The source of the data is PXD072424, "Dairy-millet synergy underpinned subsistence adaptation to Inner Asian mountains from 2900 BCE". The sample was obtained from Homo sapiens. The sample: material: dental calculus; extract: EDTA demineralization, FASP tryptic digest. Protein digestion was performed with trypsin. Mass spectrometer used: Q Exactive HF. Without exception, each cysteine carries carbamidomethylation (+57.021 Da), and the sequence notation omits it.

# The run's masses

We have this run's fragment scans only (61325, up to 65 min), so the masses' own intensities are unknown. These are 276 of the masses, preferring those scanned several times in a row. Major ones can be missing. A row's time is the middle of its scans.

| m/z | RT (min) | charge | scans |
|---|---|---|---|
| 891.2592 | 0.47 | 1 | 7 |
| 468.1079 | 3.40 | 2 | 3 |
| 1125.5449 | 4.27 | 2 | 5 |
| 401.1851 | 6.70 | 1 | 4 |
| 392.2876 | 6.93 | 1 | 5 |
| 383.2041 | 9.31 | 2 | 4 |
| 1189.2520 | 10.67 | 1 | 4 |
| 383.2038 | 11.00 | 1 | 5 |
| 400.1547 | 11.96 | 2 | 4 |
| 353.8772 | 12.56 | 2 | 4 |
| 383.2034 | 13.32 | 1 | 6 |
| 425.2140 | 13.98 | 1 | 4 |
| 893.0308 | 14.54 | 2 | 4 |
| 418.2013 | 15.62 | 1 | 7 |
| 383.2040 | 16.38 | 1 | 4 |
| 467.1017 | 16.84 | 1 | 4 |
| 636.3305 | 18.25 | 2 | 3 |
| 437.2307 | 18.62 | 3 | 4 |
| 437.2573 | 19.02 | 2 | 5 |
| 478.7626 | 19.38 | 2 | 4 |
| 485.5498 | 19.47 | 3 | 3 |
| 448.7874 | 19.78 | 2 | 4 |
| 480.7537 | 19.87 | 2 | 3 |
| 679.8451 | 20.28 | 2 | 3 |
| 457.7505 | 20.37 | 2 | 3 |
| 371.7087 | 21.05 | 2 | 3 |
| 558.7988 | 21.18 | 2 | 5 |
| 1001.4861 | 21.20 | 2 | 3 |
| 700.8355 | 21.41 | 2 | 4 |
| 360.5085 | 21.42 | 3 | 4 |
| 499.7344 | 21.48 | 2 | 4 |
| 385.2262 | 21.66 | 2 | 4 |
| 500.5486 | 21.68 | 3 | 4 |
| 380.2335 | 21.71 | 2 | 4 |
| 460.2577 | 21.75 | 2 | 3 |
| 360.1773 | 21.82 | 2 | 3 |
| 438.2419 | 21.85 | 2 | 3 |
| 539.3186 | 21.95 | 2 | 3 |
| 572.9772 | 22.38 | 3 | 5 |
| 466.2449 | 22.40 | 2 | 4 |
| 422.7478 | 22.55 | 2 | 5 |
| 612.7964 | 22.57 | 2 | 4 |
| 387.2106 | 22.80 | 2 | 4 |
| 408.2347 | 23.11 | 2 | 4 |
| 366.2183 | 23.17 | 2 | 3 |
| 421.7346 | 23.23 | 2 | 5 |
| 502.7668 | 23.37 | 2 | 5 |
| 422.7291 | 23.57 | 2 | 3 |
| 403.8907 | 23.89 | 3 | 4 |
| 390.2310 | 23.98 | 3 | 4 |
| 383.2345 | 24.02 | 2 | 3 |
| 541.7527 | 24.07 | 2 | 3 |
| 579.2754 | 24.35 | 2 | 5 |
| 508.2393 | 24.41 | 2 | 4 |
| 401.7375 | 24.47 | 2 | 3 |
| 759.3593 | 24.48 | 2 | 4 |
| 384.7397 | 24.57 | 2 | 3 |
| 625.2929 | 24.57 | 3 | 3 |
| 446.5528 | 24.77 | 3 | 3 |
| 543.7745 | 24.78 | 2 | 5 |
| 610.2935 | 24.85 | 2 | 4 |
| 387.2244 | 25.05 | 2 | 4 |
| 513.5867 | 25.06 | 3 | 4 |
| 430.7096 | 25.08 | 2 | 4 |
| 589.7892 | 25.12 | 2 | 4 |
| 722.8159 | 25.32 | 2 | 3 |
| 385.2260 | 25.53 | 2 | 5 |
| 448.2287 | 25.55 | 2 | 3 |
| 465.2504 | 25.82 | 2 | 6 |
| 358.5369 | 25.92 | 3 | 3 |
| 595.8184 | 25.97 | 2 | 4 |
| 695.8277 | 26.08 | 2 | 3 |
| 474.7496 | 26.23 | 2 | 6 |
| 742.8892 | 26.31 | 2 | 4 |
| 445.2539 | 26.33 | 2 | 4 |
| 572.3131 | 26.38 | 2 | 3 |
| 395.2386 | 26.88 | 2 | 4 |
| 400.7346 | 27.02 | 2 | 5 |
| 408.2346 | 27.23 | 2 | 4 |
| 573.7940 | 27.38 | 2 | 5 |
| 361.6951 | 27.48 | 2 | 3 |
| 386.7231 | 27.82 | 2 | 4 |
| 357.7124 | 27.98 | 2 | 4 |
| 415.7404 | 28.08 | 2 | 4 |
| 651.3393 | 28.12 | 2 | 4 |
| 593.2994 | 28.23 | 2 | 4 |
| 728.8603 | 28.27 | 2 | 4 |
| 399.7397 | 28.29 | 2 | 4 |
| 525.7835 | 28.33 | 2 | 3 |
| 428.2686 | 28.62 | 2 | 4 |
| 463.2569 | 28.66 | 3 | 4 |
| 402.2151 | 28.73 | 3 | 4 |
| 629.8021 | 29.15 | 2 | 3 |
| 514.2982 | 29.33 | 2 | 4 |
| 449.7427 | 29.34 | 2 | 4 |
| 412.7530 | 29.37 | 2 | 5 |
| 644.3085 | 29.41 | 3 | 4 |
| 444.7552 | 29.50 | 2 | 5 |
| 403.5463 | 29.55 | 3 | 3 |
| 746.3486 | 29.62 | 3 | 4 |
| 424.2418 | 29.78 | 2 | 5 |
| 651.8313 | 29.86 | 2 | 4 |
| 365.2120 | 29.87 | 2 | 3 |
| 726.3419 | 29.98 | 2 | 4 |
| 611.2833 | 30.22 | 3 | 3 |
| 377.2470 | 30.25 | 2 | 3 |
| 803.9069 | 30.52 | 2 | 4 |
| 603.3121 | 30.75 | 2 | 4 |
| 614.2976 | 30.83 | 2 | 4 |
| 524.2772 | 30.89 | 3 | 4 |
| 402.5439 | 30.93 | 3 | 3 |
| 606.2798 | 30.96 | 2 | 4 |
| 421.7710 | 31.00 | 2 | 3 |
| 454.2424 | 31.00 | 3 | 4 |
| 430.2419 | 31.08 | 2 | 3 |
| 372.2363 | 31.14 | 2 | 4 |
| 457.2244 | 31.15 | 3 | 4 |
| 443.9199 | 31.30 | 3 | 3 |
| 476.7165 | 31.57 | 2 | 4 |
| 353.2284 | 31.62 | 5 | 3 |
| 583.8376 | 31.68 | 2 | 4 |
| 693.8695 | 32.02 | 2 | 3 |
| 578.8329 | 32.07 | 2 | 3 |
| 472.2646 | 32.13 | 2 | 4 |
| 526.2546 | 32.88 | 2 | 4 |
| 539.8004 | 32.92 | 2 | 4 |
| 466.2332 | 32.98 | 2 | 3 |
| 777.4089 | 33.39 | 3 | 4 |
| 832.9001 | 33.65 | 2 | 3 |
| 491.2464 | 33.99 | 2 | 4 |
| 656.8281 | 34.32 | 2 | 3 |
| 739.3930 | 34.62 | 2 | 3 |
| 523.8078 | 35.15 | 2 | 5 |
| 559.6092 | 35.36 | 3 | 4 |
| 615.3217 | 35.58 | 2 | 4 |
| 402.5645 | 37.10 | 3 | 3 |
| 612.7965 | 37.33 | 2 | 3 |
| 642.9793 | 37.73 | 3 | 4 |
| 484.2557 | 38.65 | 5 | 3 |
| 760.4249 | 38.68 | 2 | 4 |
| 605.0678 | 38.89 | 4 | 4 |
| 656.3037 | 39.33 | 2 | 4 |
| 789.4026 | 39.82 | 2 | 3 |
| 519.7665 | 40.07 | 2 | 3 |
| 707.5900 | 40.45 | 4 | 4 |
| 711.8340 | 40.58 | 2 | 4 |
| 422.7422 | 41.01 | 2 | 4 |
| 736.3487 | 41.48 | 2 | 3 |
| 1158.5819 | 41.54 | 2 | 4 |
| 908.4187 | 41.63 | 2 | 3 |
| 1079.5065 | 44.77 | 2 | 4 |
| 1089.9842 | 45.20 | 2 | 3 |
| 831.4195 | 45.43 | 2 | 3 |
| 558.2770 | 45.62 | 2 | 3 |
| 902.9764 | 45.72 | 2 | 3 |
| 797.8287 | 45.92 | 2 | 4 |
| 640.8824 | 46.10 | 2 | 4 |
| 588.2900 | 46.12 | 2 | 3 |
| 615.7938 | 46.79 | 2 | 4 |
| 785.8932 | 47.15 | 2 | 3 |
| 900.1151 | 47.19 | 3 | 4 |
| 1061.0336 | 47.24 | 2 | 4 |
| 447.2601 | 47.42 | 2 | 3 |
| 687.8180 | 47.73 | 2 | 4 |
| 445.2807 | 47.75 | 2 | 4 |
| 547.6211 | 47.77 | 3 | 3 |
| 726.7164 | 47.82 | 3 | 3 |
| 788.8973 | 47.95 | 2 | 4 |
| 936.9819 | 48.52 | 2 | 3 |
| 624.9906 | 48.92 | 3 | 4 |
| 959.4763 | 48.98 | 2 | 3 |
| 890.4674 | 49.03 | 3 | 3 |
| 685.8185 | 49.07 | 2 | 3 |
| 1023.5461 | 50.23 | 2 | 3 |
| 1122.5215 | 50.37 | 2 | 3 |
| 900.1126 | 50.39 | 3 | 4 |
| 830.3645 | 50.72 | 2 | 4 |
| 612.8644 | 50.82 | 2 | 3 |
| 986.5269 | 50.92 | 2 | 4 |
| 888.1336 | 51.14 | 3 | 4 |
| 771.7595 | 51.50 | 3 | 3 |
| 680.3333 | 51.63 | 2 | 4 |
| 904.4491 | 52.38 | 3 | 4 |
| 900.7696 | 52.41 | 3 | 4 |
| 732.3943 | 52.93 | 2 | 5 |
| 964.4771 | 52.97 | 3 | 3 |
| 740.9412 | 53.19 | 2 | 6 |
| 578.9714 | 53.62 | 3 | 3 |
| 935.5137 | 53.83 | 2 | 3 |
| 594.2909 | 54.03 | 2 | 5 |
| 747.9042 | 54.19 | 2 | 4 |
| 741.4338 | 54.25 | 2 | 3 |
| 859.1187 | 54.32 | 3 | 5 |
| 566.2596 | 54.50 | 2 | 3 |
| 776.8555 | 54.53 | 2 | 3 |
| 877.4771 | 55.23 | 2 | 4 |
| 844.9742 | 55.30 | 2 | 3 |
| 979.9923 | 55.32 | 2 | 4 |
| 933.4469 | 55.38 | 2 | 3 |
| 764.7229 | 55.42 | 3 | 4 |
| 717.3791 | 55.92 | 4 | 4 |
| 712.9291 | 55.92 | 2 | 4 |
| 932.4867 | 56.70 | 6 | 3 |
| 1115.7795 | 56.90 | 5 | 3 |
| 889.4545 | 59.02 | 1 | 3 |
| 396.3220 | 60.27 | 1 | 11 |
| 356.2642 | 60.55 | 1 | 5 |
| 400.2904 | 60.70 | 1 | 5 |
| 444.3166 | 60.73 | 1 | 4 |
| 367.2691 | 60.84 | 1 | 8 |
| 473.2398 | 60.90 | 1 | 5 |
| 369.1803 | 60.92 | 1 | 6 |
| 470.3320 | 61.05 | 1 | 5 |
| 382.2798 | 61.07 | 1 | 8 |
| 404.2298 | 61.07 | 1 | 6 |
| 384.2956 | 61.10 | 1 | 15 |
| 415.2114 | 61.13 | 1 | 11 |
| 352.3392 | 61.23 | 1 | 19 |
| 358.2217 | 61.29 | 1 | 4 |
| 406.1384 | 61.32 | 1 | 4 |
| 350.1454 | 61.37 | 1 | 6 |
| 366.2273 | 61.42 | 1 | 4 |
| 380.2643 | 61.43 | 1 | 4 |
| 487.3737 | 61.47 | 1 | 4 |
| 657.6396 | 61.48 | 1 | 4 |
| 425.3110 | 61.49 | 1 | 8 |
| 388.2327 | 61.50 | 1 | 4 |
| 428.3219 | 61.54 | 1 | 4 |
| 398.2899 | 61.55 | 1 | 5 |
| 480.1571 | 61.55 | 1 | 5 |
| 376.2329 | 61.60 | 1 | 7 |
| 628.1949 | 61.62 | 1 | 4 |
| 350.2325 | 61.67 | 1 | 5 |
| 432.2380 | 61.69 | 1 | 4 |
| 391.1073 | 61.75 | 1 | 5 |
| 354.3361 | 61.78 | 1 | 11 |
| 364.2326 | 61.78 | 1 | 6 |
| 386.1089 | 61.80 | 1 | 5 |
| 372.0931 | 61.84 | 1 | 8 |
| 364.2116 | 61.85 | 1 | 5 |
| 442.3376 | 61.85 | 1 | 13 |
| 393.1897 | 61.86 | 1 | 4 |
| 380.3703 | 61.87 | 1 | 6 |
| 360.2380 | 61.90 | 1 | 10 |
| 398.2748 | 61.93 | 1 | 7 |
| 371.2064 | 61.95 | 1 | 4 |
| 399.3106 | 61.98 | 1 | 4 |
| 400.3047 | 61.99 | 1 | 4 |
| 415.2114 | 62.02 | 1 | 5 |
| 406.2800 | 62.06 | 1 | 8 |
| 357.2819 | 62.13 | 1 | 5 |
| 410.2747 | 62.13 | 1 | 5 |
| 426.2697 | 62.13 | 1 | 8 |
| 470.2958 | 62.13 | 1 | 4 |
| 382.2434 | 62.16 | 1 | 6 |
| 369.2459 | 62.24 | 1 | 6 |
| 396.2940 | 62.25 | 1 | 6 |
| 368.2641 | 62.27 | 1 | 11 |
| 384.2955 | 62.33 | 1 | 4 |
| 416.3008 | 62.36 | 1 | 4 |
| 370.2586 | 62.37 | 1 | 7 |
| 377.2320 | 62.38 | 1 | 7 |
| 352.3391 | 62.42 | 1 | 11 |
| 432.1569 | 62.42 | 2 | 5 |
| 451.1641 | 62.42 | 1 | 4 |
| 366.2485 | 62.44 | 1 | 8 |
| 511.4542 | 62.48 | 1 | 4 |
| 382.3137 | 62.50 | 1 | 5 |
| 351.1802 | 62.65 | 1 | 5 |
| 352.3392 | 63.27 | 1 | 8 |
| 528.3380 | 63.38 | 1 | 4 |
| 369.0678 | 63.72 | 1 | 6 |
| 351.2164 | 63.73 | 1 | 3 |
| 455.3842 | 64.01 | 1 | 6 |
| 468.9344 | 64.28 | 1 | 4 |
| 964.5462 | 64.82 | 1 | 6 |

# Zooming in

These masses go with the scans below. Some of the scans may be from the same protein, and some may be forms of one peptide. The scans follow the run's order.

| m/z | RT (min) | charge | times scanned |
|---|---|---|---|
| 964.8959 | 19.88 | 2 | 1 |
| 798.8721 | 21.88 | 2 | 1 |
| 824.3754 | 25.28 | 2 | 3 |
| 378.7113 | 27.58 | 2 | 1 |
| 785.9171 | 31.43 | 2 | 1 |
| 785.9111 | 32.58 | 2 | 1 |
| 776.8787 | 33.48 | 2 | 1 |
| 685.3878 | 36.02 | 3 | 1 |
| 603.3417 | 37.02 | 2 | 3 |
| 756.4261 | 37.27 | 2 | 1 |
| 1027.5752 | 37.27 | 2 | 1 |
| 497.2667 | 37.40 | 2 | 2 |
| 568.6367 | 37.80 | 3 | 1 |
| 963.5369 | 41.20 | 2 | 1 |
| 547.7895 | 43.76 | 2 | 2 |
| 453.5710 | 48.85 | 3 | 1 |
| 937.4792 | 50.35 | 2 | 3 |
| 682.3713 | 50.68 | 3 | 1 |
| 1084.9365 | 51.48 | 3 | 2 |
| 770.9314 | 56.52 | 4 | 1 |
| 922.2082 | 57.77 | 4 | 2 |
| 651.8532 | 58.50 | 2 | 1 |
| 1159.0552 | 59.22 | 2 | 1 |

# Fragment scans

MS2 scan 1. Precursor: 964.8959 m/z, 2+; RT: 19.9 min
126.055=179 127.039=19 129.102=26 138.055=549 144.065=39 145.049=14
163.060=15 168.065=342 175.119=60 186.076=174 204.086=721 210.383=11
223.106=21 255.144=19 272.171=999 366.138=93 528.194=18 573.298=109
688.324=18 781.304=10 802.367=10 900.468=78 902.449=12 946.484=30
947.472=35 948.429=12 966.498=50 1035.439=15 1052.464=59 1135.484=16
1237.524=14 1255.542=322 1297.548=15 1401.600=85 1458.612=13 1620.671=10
What each peak is: 175.119: y1+, 272.171: y2+, 573.298: y5+, 688.324: y6+, 802.367: y7+, 781.304: b7+, 255.144: y2-NH3+, 223.106: a2+, 138.055: ox HexNAc fragment, 144.065: ox HexNAc fragment, 168.065: ox HexNAc-2H2O, 186.076: ox HexNAc-H2O, 204.086: ox HexNAc, 366.138: ox HexHexNAc, 528.194: ox Hex2HexNAc, 1052.464: Y0+, 1255.542: Y1+, 1401.600: Y1+Fuc+, 1458.612: Y2+, 1620.671: Y3+
Match: SYN[+876.3223]DSVDPR, probability 0.90
Protein: Myeloperoxidase (MPO, P05164)

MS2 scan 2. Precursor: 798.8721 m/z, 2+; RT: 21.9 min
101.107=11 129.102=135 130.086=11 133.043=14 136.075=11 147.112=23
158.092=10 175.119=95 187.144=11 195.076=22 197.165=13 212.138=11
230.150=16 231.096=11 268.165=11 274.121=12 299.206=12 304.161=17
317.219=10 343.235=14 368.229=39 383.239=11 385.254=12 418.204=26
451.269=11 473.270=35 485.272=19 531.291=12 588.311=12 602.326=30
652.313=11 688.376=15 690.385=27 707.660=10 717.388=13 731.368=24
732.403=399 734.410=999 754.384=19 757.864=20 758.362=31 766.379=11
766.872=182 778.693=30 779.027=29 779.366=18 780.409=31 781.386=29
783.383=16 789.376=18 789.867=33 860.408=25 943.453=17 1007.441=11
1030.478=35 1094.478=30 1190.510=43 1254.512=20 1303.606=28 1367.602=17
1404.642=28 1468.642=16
What each peak is: 175.119: y1+, 304.161: y2+, 418.204: y3+, 531.291: y4+, 602.326: y5+, 731.368: y6+, 860.408: y7+, 1007.441: y8+, 1094.478: y9+, 1254.512: y10+, 1367.602: y11+, 1468.642: y12+, 230.150: b2+, 343.235: b3+, 158.092: y1-NH3+, 943.453: y8-CH4SO+, 1030.478: y9-CH4SO+, 1190.510: y10-CH4SO+, 1404.642: y12-CH4SO+, 212.138: b2-H2O+, 101.107: a1+, 766.872: prec-CH4SO++, 789.867: prec-H2O++, 133.043: Imm-C(cam)
Match: KTLCSM[+15.9949]EEAINER, probability 0.90
Protein: Resistin (RETN, Q9HD89)

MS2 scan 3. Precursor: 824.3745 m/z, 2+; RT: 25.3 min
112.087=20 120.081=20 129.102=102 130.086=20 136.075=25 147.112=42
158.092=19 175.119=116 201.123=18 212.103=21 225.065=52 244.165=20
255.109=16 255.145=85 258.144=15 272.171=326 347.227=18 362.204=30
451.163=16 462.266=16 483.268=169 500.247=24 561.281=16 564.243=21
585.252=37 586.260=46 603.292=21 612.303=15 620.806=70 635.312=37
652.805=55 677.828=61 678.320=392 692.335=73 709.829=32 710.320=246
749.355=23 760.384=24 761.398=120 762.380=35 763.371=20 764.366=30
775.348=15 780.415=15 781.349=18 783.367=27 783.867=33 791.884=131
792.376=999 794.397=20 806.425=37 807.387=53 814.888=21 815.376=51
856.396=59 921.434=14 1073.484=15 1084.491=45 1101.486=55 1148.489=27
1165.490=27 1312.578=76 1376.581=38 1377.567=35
What each peak is: 175.119: y1+, 272.171: y2+, 483.268: y4+, 612.303: y5+, 856.396: y7+, 1148.489: y9+, 652.805: y10++, 710.320: y11++, 500.247: b4+, 1165.490: b9+, 1376.581: b11+, 158.092: y1-NH3+, 255.145: y2-NH3+, 921.434: y8-CH4SO+, 620.806: y10-CH4SO++, 678.320: y11-CH4SO++, 1101.486: b9-CH4SO+, 1312.578: b11-CH4SO+, 201.123: a2+, 792.376: prec-CH4SO++, 815.376: prec-H2O++, 564.243: internal N[+0.9840]RYQ[+0.9840], 112.087: Imm-R-NH3, 136.075: Imm-Y
Match: LDN[+0.9840]RYQ[+0.9840]PM[+15.9949]EPNPR, probability 0.98
Protein: Myeloperoxidase (MPO, P05164)

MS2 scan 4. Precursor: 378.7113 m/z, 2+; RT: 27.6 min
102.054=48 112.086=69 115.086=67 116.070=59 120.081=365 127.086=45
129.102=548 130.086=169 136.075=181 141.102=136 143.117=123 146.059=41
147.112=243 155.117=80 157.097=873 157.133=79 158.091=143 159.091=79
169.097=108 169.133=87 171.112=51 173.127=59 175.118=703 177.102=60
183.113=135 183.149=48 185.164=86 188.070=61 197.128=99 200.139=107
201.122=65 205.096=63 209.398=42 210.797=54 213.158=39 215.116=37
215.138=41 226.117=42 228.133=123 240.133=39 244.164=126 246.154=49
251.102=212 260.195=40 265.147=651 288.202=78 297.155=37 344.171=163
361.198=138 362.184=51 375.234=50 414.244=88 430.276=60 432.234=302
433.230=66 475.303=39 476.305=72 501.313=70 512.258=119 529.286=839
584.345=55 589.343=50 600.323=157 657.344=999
What each peak is: 175.118: y1+, 361.198: y2+, 432.234: y3+, 529.286: y4+, 265.147: y4++, 600.323: y5+, 657.344: y6+, 157.097: b2+, 228.133: b3+, 158.091: y1-NH3+, 344.171: y2-NH3+, 512.258: y4-NH3+, 129.102: a2+, 200.139: a3+, 141.102: internal AP-CO, 169.097: internal AP, 226.117: internal GAP, 240.133: internal APA, 297.155: internal GAPA, 112.086: Imm-R-NH3, 159.091: Imm-W
Match: VGAPAWR, probability 0.99
Protein: Tektin-like protein 1 (TEKTL1, Q8IYK2)

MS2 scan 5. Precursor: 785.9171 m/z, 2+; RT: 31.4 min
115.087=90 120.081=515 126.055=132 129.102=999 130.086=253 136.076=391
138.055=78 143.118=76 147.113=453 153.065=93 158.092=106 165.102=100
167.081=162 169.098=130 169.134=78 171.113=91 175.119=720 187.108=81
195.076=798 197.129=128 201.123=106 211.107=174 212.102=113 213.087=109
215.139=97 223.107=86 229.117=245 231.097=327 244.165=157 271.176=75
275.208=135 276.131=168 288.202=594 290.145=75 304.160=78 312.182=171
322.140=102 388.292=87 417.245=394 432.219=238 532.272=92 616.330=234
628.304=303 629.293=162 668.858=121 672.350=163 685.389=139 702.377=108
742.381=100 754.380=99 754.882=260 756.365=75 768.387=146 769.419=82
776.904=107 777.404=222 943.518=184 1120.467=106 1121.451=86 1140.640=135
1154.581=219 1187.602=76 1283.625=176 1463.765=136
What each peak is: 175.119: y1+, 288.202: y2+, 417.245: y3+, 532.272: y4+, 702.377: y6+, 943.518: y8+, 672.350: y11++, 628.304: b5+, 756.365: b6+, 1154.581: b10+, 1283.625: b11+, 158.092: y1-NH3+, 271.176: y2-NH3+, 211.107: b2-NH3+, 776.904: prec-H2O++, 777.404: prec-NH3++
Match: LNRQ[+0.9840]N[+0.9840]QIAVDEIR, probability 0.80; LN[+0.9840]RQN[+0.9840]QIAVDEIR, probability 0.10
The site of the modification is ambiguous.
Protein: Myeloperoxidase (MPO, P05164)

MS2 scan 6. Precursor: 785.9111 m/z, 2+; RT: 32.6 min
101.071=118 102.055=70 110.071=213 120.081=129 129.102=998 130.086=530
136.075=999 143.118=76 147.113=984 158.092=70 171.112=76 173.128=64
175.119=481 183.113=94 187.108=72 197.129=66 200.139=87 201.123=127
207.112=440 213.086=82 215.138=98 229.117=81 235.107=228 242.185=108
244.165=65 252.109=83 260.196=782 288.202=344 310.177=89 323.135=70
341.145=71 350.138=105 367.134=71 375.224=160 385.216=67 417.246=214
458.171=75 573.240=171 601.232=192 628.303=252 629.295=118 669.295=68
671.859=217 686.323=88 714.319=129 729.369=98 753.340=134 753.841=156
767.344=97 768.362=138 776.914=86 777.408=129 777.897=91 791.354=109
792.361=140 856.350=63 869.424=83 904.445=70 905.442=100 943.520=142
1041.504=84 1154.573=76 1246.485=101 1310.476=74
What each peak is: 175.119: y1+, 288.202: y2+, 417.246: y3+, 943.520: y8+, 671.859: y11++, 729.369: y12++, 229.117: b2+, 385.216: b3+, 628.303: b5+, 1154.573: b10+, 158.092: y1-NH3+, 201.123: a2+, 776.914: prec-H2O++, 777.408: prec-NH3++, 101.071: Imm-Q, 102.055: Imm-E
Match: LN[+0.9840]RQN[+0.9840]QIAVDEIR, probability 0.80; LN[+0.9840]RQ[+0.9840]NQIAVDEIR, probability 0.15
The site of the modification is ambiguous.
Protein: Myeloperoxidase (MPO, P05164)

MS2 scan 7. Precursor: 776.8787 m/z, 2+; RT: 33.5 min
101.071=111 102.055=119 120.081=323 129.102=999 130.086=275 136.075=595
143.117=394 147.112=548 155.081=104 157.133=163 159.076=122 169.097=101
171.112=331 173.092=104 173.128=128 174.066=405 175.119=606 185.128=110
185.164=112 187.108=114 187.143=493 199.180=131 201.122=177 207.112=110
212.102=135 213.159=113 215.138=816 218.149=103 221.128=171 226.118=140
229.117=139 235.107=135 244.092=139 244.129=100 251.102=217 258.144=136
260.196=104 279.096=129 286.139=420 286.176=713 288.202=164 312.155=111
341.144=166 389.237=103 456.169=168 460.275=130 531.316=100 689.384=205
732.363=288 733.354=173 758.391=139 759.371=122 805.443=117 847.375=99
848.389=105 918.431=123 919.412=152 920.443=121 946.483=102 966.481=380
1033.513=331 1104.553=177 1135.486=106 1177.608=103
What each peak is: 147.112: y1+, 389.237: y3+, 460.275: y4+, 531.316: y5+, 689.384: y7+, 946.483: y9+, 1033.513: y10+, 1104.553: y11+, 171.112: b2+, 286.139: b3+, 129.102: y1-H2O+, 130.086: y1-NH3+, 143.117: a2+, 258.144: a3+, 226.118: internal TAA-H2O, 244.129: internal TAA, 101.071: Imm-Q, 136.075: Imm-Y
Match: GLDYASQQ[+0.9840]GTAALQ[+0.9840]K, probability 0.50; GLDYASQ[+0.9840]QGTAALQ[+0.9840]K, probability 0.50
The site of the modification is ambiguous.
Protein: Bactericidal permeability-increasing protein (BPI, P17213)

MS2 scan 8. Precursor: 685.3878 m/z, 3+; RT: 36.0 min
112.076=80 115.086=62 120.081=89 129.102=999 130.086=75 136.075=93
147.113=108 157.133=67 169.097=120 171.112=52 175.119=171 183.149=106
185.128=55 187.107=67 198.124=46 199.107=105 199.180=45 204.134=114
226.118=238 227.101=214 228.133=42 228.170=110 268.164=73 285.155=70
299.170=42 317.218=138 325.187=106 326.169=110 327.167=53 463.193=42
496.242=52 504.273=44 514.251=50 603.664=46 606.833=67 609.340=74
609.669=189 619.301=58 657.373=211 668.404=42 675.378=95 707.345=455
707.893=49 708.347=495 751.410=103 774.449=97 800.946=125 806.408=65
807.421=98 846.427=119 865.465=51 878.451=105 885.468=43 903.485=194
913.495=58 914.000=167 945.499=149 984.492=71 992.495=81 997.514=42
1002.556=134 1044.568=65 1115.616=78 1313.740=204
What each peak is: 147.113: y1+, 204.134: y2+, 317.218: y3+, 675.378: y6+, 774.449: y7+, 903.485: y8+, 1002.556: y9+, 1313.740: y12+, 657.373: y12++, 707.893: y13++, 751.410: y14++, 800.946: y15++, 865.465: y16++, 914.000: y17++, 609.669: y17+++, 228.170: b2+, 129.102: y1-H2O+, 130.086: y1-NH3+, 187.107: y2-NH3+, 885.468: y8-H2O+, 268.164: b5-H2O++, 326.169: internal VPQ[+0.9840], 514.251: internal PQ[+0.9840]VST
Match: KVPQ[+0.9840]VSTPTLVEVSRN[+0.9840]LGK, probability 0.95
Protein: Albumin (ALB, P02768)

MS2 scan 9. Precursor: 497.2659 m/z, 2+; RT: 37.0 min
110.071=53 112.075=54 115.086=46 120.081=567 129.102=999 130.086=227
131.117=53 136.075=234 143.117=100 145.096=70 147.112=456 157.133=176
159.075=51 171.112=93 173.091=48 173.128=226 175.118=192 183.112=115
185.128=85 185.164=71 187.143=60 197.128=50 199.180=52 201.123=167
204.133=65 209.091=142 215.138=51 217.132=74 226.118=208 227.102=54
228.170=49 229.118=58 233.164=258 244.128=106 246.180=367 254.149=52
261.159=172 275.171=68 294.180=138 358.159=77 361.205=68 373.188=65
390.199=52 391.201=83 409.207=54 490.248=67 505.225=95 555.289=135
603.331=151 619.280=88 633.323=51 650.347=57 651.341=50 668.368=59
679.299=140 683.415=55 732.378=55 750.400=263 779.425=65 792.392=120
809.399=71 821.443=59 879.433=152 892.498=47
What each peak is: 147.112: y1+, 246.180: y2+, 361.205: y3+, 490.248: y4+, 603.331: y5+, 750.400: y6+, 244.128: b2+, 633.323: b5+, 129.102: y1-H2O+, 130.086: y1-NH3+, 228.170: y2-H2O+, 226.118: b2-H2O+, 227.102: b2-NH3+, 373.188: b3-H2O+, 358.159: internal LED, 390.199: internal FLE, 505.225: internal FLED, 120.081: Imm-F
Match: DKFLEDVK, probability 0.99
Protein: Alpha-1-antitrypsin (SERPINA1, P01009)

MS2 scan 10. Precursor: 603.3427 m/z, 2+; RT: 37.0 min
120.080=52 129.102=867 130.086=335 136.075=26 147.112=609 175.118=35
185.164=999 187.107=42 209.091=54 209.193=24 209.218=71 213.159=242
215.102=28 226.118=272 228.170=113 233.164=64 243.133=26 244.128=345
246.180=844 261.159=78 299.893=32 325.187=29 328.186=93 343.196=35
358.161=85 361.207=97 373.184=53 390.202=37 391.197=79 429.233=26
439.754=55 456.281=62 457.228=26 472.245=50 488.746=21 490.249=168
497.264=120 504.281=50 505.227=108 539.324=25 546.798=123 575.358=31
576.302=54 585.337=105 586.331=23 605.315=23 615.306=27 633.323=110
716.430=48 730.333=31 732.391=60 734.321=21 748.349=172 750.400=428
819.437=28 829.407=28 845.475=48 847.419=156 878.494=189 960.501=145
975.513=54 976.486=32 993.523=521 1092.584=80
Compared with scan 9, this peptide measures about 212.15 Da heavier. Recurring here: scan 9's y1+, y2+, y3+, y4+ and y6+. Shifted by that mass: that scan's b2+ to 456.281 (b4+ here), b5+ to 845.475 (b7+ here).
What each peak is: 147.112: y1+, 246.180: y2+, 361.207: y3+, 490.249: y4+, 750.400: y6+, 878.494: y7+, 439.754: y7++, 993.523: y8+, 497.264: y8++, 1092.584: y9+, 546.798: y9++, 213.159: b2+, 328.186: b3+, 456.281: b4+, 716.430: b6+, 845.475: b7+, 960.501: b8+, 129.102: y1-H2O+, 130.086: y1-NH3+, 228.170: y2-H2O+, 343.196: y3-H2O+, 732.391: y6-H2O+, 975.513: y8-H2O+, 488.746: y8-NH3++, 585.337: b5-H2O+, 185.164: a2+, 187.107: internal VD-CO, 215.102: internal VD, 233.164: internal FL-CO, 243.133: internal LE, 244.128: internal DK, 261.159: internal FL, 358.161: internal LED, 390.202: internal FLE, 391.197: internal DKF, 457.228: internal LEDV, 504.281: internal DKFL, 505.227: internal FLED, 120.080: Imm-F
Match: LVDKFLEDVK, probability 0.99
Protein: Alpha-1-antitrypsin (SERPINA1, P01009)

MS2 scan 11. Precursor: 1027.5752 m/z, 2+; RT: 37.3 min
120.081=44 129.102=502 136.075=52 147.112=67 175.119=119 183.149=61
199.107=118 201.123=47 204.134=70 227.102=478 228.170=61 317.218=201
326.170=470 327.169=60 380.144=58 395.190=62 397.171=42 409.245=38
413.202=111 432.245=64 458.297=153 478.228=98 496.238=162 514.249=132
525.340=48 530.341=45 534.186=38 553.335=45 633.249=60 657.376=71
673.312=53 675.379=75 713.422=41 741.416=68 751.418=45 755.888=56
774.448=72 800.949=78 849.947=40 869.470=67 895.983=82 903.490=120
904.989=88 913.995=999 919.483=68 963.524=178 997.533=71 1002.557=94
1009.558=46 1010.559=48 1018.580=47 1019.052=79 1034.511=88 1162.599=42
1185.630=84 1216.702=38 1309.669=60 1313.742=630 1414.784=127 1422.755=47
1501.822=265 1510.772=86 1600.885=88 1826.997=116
The same neutral mass as scan 8, at another charge. The peaks in common include scan 8's y7+, y8+, y9+, y12+, y12++, y14++, y15++ and y17++.
What each peak is: 147.112: y1+, 204.134: y2+, 317.218: y3+, 432.245: y4+, 675.379: y6+, 774.448: y7+, 903.490: y8+, 1002.557: y9+, 1216.702: y11+, 1313.742: y12+, 657.376: y12++, 1414.784: y13+, 1501.822: y14+, 751.418: y14++, 1600.885: y15+, 800.949: y15++, 1826.997: y17+, 913.995: y17++, 963.524: y18++, 228.170: b2+, 553.335: b5+, 741.416: b7+, 869.470: b16++, 129.102: y1-H2O+, 904.989: y17-H2O++, 525.340: a5+, 713.422: a7+, 1018.580: prec-H2O++, 199.107: internal TP, 227.102: internal PQ[+0.9840], 326.170: internal VPQ[+0.9840], 413.202: internal PQ[+0.9840]VS, 514.249: internal PQ[+0.9840]VST
Match: KVPQ[+0.9840]VSTPTLVEVSRN[+0.9840]LGK, probability 0.98
Protein: Albumin (ALB, P02768)

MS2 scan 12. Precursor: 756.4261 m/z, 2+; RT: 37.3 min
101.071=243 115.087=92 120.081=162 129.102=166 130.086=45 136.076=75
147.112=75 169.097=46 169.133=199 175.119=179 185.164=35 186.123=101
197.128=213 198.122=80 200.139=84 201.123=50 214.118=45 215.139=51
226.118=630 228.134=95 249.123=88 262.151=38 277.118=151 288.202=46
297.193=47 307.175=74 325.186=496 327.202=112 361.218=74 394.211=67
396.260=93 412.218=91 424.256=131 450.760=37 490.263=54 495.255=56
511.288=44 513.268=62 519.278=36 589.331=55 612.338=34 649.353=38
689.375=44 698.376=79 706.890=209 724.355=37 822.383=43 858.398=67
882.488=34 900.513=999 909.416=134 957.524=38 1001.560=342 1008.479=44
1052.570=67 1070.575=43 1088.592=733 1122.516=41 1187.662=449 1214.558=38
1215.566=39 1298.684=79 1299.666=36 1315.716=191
What each peak is: 175.119: y1+, 262.151: y2+, 361.218: y3+, 490.263: y4+, 589.331: y5+, 900.513: y8+, 450.760: y8++, 1001.560: y9+, 1088.592: y10+, 1187.662: y11+, 1315.716: y12+, 706.890: y13++, 197.128: b2+, 325.186: b3+, 424.256: b4+, 511.288: b5+, 612.338: b6+, 1070.575: y10-H2O+, 1298.684: y12-NH3+, 649.353: y12-H2O++, 698.376: y13-NH3++, 307.175: b3-H2O+, 169.133: a2+, 297.193: a3+, 396.260: a4+, 198.122: internal PQ-CO, 200.139: internal QV-CO, 215.139: internal TL, 226.118: internal PQ, 228.134: internal QV, 412.218: internal PQVS, 513.268: internal PQVST, 101.071: Imm-Q
Match: VPQVSTPTLVEVSR, probability 0.99
Protein: Albumin (ALB, P02768)

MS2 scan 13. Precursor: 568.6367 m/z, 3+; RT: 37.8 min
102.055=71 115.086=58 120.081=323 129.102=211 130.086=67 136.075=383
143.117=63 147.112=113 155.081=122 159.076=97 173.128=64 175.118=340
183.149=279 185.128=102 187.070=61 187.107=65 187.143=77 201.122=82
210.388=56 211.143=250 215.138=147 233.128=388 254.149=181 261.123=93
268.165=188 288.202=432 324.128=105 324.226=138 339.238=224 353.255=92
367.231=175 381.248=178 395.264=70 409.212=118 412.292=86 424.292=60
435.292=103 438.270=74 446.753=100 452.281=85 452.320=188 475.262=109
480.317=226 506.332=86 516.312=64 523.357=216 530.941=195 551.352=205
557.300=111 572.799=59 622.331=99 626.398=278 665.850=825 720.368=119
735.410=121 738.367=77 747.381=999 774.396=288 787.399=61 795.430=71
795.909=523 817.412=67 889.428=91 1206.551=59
What each peak is: 175.118: y1+, 288.202: y2+, 516.312: y4+, 774.396: y6+, 889.428: y7+, 572.799: y9++, 622.331: y10++, 665.850: y11++, 747.381: y12++, 795.909: y13++, 530.941: y13+++, 211.143: b2+, 787.399: y13-NH3++, 183.149: a2+, 187.107: internal SV, 233.128: internal PY-CO, 261.123: internal PY, 102.055: Imm-E, 136.075: Imm-Y
Match: LPYSVVRN[+0.9840]EQ[+0.9840]VEIR, probability 0.99
Protein: Complement C3 (C3, P01024)

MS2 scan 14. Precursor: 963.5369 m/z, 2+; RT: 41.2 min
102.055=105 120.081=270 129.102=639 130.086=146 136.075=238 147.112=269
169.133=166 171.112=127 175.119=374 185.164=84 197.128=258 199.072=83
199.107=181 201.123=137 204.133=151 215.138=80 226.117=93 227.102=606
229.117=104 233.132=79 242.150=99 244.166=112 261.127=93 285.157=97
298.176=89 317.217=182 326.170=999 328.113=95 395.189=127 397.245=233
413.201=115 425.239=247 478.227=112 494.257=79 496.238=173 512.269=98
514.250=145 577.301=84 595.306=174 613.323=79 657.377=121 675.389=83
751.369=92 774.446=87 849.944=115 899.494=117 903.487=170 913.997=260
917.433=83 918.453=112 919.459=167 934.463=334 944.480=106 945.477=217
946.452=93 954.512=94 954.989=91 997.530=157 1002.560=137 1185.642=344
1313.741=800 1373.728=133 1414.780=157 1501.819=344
Relative to scan 11, this peptide measures about 128.08 Da lighter. Recurring here: that scan's y7+, y8+, y9+, y12+, y12++, y13+, y14+ and y17++.
What each peak is: 147.112: y1+, 204.133: y2+, 317.217: y3+, 774.446: y7+, 903.487: y8+, 1002.560: y9+, 1313.741: y12+, 657.377: y12++, 1414.780: y13+, 1501.819: y14+, 913.997: y17++, 197.128: b2+, 326.170: b3+, 425.239: b4+, 512.269: b5+, 613.323: b6+, 129.102: y1-H2O+, 130.086: y1-NH3+, 494.257: b5-H2O+, 595.306: b6-H2O+, 169.133: a2+, 298.176: a3+, 397.245: a4+, 954.512: prec-H2O++, 171.112: internal LG, 199.107: internal TP, 201.123: internal Q[+0.9840]V-CO, 215.138: internal TL, 227.102: internal PQ[+0.9840], 229.117: internal Q[+0.9840]V, 413.201: internal PQ[+0.9840]VS, 514.250: internal PQ[+0.9840]VST, 102.055: Imm-E
Match: VPQ[+0.9840]VSTPTLVEVSRN[+0.9840]LGK, probability 0.99
Protein: Albumin (ALB, P02768)

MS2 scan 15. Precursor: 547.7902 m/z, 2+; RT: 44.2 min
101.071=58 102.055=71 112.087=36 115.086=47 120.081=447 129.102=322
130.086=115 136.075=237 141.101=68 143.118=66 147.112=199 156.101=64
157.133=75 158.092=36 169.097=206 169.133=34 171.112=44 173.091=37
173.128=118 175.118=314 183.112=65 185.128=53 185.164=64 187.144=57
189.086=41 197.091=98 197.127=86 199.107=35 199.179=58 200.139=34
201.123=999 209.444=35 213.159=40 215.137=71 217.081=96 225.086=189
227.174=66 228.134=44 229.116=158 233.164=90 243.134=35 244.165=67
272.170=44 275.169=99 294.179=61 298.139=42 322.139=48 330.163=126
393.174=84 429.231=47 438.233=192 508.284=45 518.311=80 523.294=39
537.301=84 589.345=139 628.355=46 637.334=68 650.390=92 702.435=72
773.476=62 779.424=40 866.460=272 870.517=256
What each peak is: 147.112: y1+, 275.169: y3+, 438.233: y4+, 537.301: y5+, 650.390: y6+, 779.424: y7+, 866.460: y8+, 229.116: b2+, 129.102: y1-H2O+, 130.086: y1-NH3+, 200.139: y2-H2O+, 298.139: b3-H2O+, 201.123: a2+, 330.163: internal ISE, 429.231: internal SELV, 102.055: Imm-E, 136.075: Imm-Y
Match: DISELVYGAK, probability 0.99
Protein: Antithrombin-III (SERPINC1, P01008)

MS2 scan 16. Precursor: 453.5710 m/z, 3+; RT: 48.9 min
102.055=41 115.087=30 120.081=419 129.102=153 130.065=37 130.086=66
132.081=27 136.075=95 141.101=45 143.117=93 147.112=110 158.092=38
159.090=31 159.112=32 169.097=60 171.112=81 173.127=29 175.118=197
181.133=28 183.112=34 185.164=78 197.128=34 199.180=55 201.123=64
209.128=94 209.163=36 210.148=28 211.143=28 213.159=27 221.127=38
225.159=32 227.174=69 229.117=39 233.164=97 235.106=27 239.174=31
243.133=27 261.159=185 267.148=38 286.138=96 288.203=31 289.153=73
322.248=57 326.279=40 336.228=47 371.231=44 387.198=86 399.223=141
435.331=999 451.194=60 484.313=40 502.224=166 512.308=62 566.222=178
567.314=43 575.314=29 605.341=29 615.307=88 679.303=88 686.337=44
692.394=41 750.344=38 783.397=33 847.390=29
What each peak is: 175.118: y1+, 451.194: y3+, 566.222: y4+, 679.303: y5+, 750.344: y6+, 847.390: y7+, 171.112: b2+, 399.223: b4+, 512.308: b5+, 158.092: y1-NH3+, 387.198: y3-CH4SO+, 502.224: y4-CH4SO+, 615.307: y5-CH4SO+, 783.397: y7-CH4SO+, 143.117: a2+, 484.313: a5+
Match: IGLDLPALN[+0.9840]M[+15.9949]Q[+0.9840]R, probability 0.99
Protein: Myeloperoxidase (MPO, P05164)

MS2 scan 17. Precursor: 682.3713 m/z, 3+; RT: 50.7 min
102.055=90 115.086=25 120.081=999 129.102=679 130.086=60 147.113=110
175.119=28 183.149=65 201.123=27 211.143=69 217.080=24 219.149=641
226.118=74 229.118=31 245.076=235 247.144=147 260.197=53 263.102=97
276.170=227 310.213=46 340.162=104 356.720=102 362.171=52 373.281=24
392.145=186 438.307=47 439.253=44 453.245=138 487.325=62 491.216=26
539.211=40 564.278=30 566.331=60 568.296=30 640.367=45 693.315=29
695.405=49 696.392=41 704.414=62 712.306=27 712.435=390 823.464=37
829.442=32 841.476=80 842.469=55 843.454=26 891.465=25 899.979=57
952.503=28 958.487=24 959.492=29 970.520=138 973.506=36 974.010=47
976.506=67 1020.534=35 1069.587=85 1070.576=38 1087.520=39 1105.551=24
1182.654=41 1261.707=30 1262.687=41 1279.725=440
What each peak is: 147.113: y1+, 260.197: y2+, 373.281: y3+, 487.325: y4+, 712.435: y6+, 356.720: y6++, 841.476: y7+, 970.520: y8+, 1069.587: y9+, 1279.725: y11+, 640.367: y11++, 704.414: y12++, 842.469: y14++, 899.979: y15++, 247.144: b2+, 362.171: b3+, 491.216: b4+, 976.506: b8+, 129.102: y1-H2O+, 130.086: y1-NH3+, 695.405: y6-NH3+, 823.464: y7-H2O+, 952.503: y8-H2O+, 1261.707: y11-H2O+, 1262.687: y11-NH3+, 891.465: y15-NH3++, 959.492: b8-NH3+, 219.149: a2+, 183.149: internal PL-CO, 201.123: internal VE-CO, 211.143: internal PL, 217.080: internal DE-CO, 226.118: internal PQ, 229.118: internal VE, 245.076: internal DE, 263.102: internal FD, 276.170: internal FK, 310.213: internal PLV, 340.162: internal PQN, 392.145: internal FDE, 438.307: internal KPLV, 439.253: internal PLVE, 453.245: internal PQNL, 539.211: internal FDEF, 566.331: internal PQNLI, 568.296: internal PLVEE, 102.055: Imm-E, 120.081: Imm-F
Match: VFDEFKPLVEEPQNLIK, probability 0.99
Protein: Albumin (ALB, P02768)

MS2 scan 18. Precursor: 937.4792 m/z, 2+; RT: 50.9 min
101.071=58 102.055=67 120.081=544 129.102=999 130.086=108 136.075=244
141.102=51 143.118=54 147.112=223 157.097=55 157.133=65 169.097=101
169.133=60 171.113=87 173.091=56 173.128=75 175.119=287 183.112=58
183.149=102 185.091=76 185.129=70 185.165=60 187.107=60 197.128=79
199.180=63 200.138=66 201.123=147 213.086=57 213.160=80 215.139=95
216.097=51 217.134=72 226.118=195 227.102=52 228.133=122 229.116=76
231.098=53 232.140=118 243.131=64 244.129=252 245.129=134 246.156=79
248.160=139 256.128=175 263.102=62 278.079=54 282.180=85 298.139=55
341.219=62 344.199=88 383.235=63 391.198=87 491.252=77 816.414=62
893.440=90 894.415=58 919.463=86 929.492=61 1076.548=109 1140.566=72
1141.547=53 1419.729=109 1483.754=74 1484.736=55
What each peak is: 147.112: y1+, 248.160: y2+, 491.252: y4+, 1140.566: y9+, 1483.754: y12+, 263.102: b2+, 391.198: b3+, 129.102: y1-H2O+, 130.086: y1-NH3+, 816.414: y7-CH4SO+, 929.492: y8-CH4SO+, 101.071: Imm-Q, 102.055: Imm-E, 120.081: Imm-F
Match: FN[+0.9840]KPFVFLM[+15.9949]IEQN[+0.9840]TK, probability 0.35; FN[+0.9840]KPFVFLM[+15.9949]IEQ[+0.9840]NTK, probability 0.35
The site of the modification is ambiguous.
Protein: Alpha-1-antitrypsin (SERPINA1, P01009), if the peptide is right

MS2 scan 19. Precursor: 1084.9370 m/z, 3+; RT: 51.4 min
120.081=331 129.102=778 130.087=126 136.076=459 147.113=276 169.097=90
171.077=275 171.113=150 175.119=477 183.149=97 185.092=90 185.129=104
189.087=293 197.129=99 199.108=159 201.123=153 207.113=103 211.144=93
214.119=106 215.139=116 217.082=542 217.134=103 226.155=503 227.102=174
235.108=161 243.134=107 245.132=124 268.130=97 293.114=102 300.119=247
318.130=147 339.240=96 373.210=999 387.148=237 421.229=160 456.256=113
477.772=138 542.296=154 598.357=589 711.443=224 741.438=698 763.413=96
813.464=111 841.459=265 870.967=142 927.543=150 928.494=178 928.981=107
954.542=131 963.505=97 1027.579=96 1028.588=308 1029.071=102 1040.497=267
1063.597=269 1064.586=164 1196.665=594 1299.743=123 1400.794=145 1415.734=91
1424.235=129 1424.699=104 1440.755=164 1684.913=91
What each peak is: 147.113: y1+, 373.210: y3+, 598.357: y5+, 711.443: y6+, 1684.913: y15+, 1029.071: y18++, 456.256: b4+, 841.459: b8+, 421.229: b8++, 954.542: b9+, 477.772: b9++, 542.296: b10++, 1196.665: b11+, 813.464: b15++, 870.967: b16++, 928.494: b17++, 129.102: y1-H2O+, 130.087: y1-NH3+, 120.081: b2-NH3++, 339.240: internal LPK
Match: RVAEGTQVLELPFKGDDITM[+15.9949]VLILPKPEK, probability 0.90
Protein: Antithrombin-III (SERPINC1, P01008)

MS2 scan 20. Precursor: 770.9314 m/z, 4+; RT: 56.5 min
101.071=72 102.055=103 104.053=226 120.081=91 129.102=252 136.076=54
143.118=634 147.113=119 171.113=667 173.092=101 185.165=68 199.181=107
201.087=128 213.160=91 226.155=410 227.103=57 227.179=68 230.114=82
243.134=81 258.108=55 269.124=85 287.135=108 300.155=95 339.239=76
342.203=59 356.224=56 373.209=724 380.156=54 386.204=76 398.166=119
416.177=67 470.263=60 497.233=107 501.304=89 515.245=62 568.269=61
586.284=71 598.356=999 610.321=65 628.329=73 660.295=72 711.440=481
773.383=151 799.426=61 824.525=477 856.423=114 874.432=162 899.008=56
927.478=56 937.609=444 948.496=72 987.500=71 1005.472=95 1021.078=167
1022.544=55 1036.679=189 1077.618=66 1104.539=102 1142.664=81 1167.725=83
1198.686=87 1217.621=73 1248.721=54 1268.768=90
Against scan 19, this peptide measures about 172.09 Da lighter. Shared peaks include that scan's y1+, y3+, y5+ and y6+.
What each peak is: 147.113: y1+, 373.209: y3+, 501.304: y4+, 598.356: y5+, 711.440: y6+, 356.224: y6++, 824.525: y7+, 937.609: y8+, 1036.679: y9+, 1167.725: y10+, 1268.768: y11+, 899.008: y16++, 1021.078: y18++, 1077.618: y19++, 1198.686: y21++, 171.113: b2+, 300.155: b3+, 586.284: b6+, 927.478: b9+, 129.102: y1-H2O+, 568.269: b6-H2O+, 1022.544: b10-H2O+, 948.496: b18-H2O++, 143.118: a2+, 173.092: internal AE-CO, 185.165: internal VL-CO, 201.087: internal AE, 213.160: internal VL, 226.155: internal PK, 227.103: internal PE, 230.114: internal TQ, 243.134: internal LE, 258.108: internal AEG, 269.124: internal GTQ-H2O, 287.135: internal GTQ, 339.239: internal LPK, 342.203: internal VLE, 386.204: internal GTQV, 416.177: internal EGTQ, 470.263: internal QVLE, 660.295: internal PFKGDD, 101.071: Imm-Q, 102.055: Imm-E, 104.053: Imm-M, 120.081: Imm-F
Match: VAEGTQVLELPFKGDDITMVLILPKPEK, probability 0.99
Protein: Antithrombin-III (SERPINC1, P01008)

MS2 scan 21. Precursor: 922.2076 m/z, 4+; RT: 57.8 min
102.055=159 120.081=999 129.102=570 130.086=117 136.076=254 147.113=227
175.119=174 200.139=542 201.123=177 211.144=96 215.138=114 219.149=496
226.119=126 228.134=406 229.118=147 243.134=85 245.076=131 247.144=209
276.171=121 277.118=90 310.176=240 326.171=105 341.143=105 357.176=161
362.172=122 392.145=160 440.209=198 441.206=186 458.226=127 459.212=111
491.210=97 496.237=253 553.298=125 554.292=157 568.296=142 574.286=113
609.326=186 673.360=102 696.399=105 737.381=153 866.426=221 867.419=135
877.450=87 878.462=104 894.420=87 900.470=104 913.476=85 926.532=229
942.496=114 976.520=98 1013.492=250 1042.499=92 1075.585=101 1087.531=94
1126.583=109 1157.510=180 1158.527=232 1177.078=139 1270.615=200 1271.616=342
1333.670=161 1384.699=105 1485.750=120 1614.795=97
What each peak is: 147.113: y1+, 310.176: y2+, 496.237: y4+, 609.326: y5+, 737.381: y6+, 866.426: y7+, 1013.492: y8+, 1126.583: y9+, 894.420: y14++, 1177.078: y19++, 247.144: b2+, 362.172: b3+, 491.210: b4+, 976.520: b8+, 1075.585: b9+, 1333.670: b11+, 129.102: y1-H2O+, 130.086: y1-NH3+, 1271.616: b21-H2O++, 219.149: a2+, 200.139: internal NL-CO, 201.123: internal VE-CO, 211.144: internal PL, 215.138: internal EL-CO, 226.119: internal PQ, 228.134: internal NL, 229.118: internal VE, 243.134: internal EL, 245.076: internal DE, 276.171: internal FK, 277.118: internal EF, 392.145: internal FDE, 568.296: internal PLVEE, 102.055: Imm-E, 120.081: Imm-F, 136.076: Imm-Y
Match: VFDEFKPLVEEPQNLIKQ[+0.9840]N[+0.9840]CELFEQLGEYK, probability 0.45; VFDEFKPLVEEPQN[+0.9840]LIKQN[+0.9840]CELFEQLGEYK, probability 0.10; VFDEFKPLVEEPQN[+0.9840]LIKQ[+0.9840]NCELFEQLGEYK, probability 0.10; VFDEFKPLVEEPQ[+0.9840]NLIKQN[+0.9840]CELFEQLGEYK, probability 0.10
The site of the modification is ambiguous.
Protein: Albumin (ALB, P02768), if the peptide is right

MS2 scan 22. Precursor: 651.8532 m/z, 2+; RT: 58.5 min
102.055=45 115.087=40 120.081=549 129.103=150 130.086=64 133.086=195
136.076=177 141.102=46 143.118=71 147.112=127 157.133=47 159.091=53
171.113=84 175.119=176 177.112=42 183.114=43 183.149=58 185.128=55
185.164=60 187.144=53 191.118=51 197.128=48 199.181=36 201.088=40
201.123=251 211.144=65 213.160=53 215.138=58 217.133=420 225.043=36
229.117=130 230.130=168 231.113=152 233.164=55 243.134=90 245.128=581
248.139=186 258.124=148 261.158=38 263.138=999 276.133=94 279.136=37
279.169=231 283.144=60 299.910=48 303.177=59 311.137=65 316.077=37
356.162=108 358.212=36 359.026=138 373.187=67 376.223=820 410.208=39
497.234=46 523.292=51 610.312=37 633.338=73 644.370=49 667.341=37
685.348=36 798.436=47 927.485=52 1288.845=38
What each peak is: 263.138: y2+, 376.223: y3+, 171.113: b2+, 685.348: b7+, 798.436: b8+, 927.485: b9+, 245.128: y2-H2O+, 358.212: y3-H2O+, 667.341: b7-H2O+, 143.118: a2+, 102.055: Imm-E, 120.081: Imm-F
Match: VAEGTQVLELPF, probability 0.70
Protein: Antithrombin-III (SERPINC1, P01008), if the peptide is right

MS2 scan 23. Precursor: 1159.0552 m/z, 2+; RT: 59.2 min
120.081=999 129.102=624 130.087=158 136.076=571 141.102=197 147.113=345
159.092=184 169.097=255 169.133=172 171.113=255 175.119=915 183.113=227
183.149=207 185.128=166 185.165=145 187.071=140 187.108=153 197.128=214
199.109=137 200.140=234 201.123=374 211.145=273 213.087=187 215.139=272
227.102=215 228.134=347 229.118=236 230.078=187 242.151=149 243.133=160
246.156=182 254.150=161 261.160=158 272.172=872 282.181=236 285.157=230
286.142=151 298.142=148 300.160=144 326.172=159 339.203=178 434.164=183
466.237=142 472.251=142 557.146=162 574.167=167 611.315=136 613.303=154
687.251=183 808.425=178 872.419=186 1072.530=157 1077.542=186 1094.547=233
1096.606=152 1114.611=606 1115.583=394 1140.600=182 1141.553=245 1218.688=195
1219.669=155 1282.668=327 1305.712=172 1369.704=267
What each peak is: 147.113: y1+, 466.237: y4+, 613.303: y5+, 872.419: y8+, 1072.530: y10+, 1282.668: y12+, 1369.704: y13+, 230.078: b2+, 574.167: b5+, 687.251: b6+, 129.102: y1-H2O+, 130.087: y1-NH3+, 808.425: y8-CH4SO+, 1305.712: y13-CH4SO+, 557.146: b5-NH3+, 120.081: Imm-F
Match: NDNDN[+0.9840]IFLSPLSISTAFAM[+15.9949]TK via the M+1 peak, probability 0.40; NDN[+0.9840]DNIFLSPLSISTAFAM[+15.9949]TK via the M+1 peak, probability 0.35
Protein: Antithrombin-III (SERPINC1, P01008), if the peptide is right

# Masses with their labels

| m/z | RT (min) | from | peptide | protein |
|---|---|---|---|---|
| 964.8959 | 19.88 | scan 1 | SYN[+876.3223]DSVDPR | MPO |
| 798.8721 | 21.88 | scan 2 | KTLCSM[+15.9949]EEAINER | RETN |
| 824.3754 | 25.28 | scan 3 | LDN[+0.9840]RYQ[+0.9840]PM[+15.9949]EPNPR | MPO |
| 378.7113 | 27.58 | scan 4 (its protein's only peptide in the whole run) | VGAPAWR | TEKTL1 (rests on one peptide) |
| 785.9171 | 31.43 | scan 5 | LNRQ[+0.9840]N[+0.9840]QIAVDEIR (site uncertain) | MPO |
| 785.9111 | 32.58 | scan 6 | LN[+0.9840]RQN[+0.9840]QIAVDEIR (site uncertain) | MPO |
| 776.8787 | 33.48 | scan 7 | GLDYASQQ[+0.9840]GTAALQ[+0.9840]K (site uncertain) | BPI |
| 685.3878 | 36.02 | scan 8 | KVPQ[+0.9840]VSTPTLVEVSRN[+0.9840]LGK | ALB |
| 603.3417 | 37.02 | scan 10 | LVDKFLEDVK | SERPINA1 |
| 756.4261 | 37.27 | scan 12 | VPQVSTPTLVEVSR | ALB |
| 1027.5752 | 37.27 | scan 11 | KVPQ[+0.9840]VSTPTLVEVSRN[+0.9840]LGK | ALB |
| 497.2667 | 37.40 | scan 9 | DKFLEDVK | SERPINA1 |
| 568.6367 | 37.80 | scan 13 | LPYSVVRN[+0.9840]EQ[+0.9840]VEIR | C3 |
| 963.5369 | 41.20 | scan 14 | VPQ[+0.9840]VSTPTLVEVSRN[+0.9840]LGK | ALB |
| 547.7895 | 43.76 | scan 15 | DISELVYGAK | SERPINC1 |
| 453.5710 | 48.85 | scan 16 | IGLDLPALN[+0.9840]M[+15.9949]Q[+0.9840]R | MPO |
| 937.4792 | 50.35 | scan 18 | FN[+0.9840]KPFVFLM[+15.9949]IEQN[+0.9840]TK (only a guess) | SERPINA1, if the peptide is right |
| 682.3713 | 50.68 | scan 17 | VFDEFKPLVEEPQNLIK | ALB |
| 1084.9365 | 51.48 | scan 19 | RVAEGTQVLELPFKGDDITM[+15.9949]VLILPKPEK | SERPINC1 |
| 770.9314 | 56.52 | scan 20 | VAEGTQVLELPFKGDDITMVLILPKPEK | SERPINC1 |
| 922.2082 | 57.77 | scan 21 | VFDEFKPLVEEPQNLIKQ[+0.9840]N[+0.9840]CELFEQLGEYK (only a guess) | ALB, if the peptide is right |
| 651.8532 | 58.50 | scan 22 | VAEGTQVLELPF (uncertain) | SERPINC1, if the peptide is right |
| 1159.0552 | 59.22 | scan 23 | NDNDN[+0.9840]IFLSPLSISTAFAM[+15.9949]TK via the M+1 peak (only a guess) | SERPINC1, if the peptide is right |

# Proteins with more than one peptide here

- Scans 1, 3, 5, 6 and 16: 4 peptides of Myeloperoxidase (MPO, P05164). These scans cover residues 481-489, 512-524, 557-569 and 579-590 of its 745 residues.
- Scans 8, 11, 12, 14 and 17: 4 peptides of Albumin (ALB, P02768). These scans cover residues 397-413 and 438-456 of its 609 residues. Scan 21 may belong here too.
- Scans 9 and 10: 2 peptides of Alpha-1-antitrypsin (SERPINA1, P01009). These scans cover residues 150-159 of its 418 residues. Scan 18 may belong here too.
- Scans 15, 19 and 20: 3 peptides of Antithrombin-III (SERPINC1, P01008). These scans cover residues 192-201 and 294-322 of its 464 residues. Scans 22 and 23 may belong here too.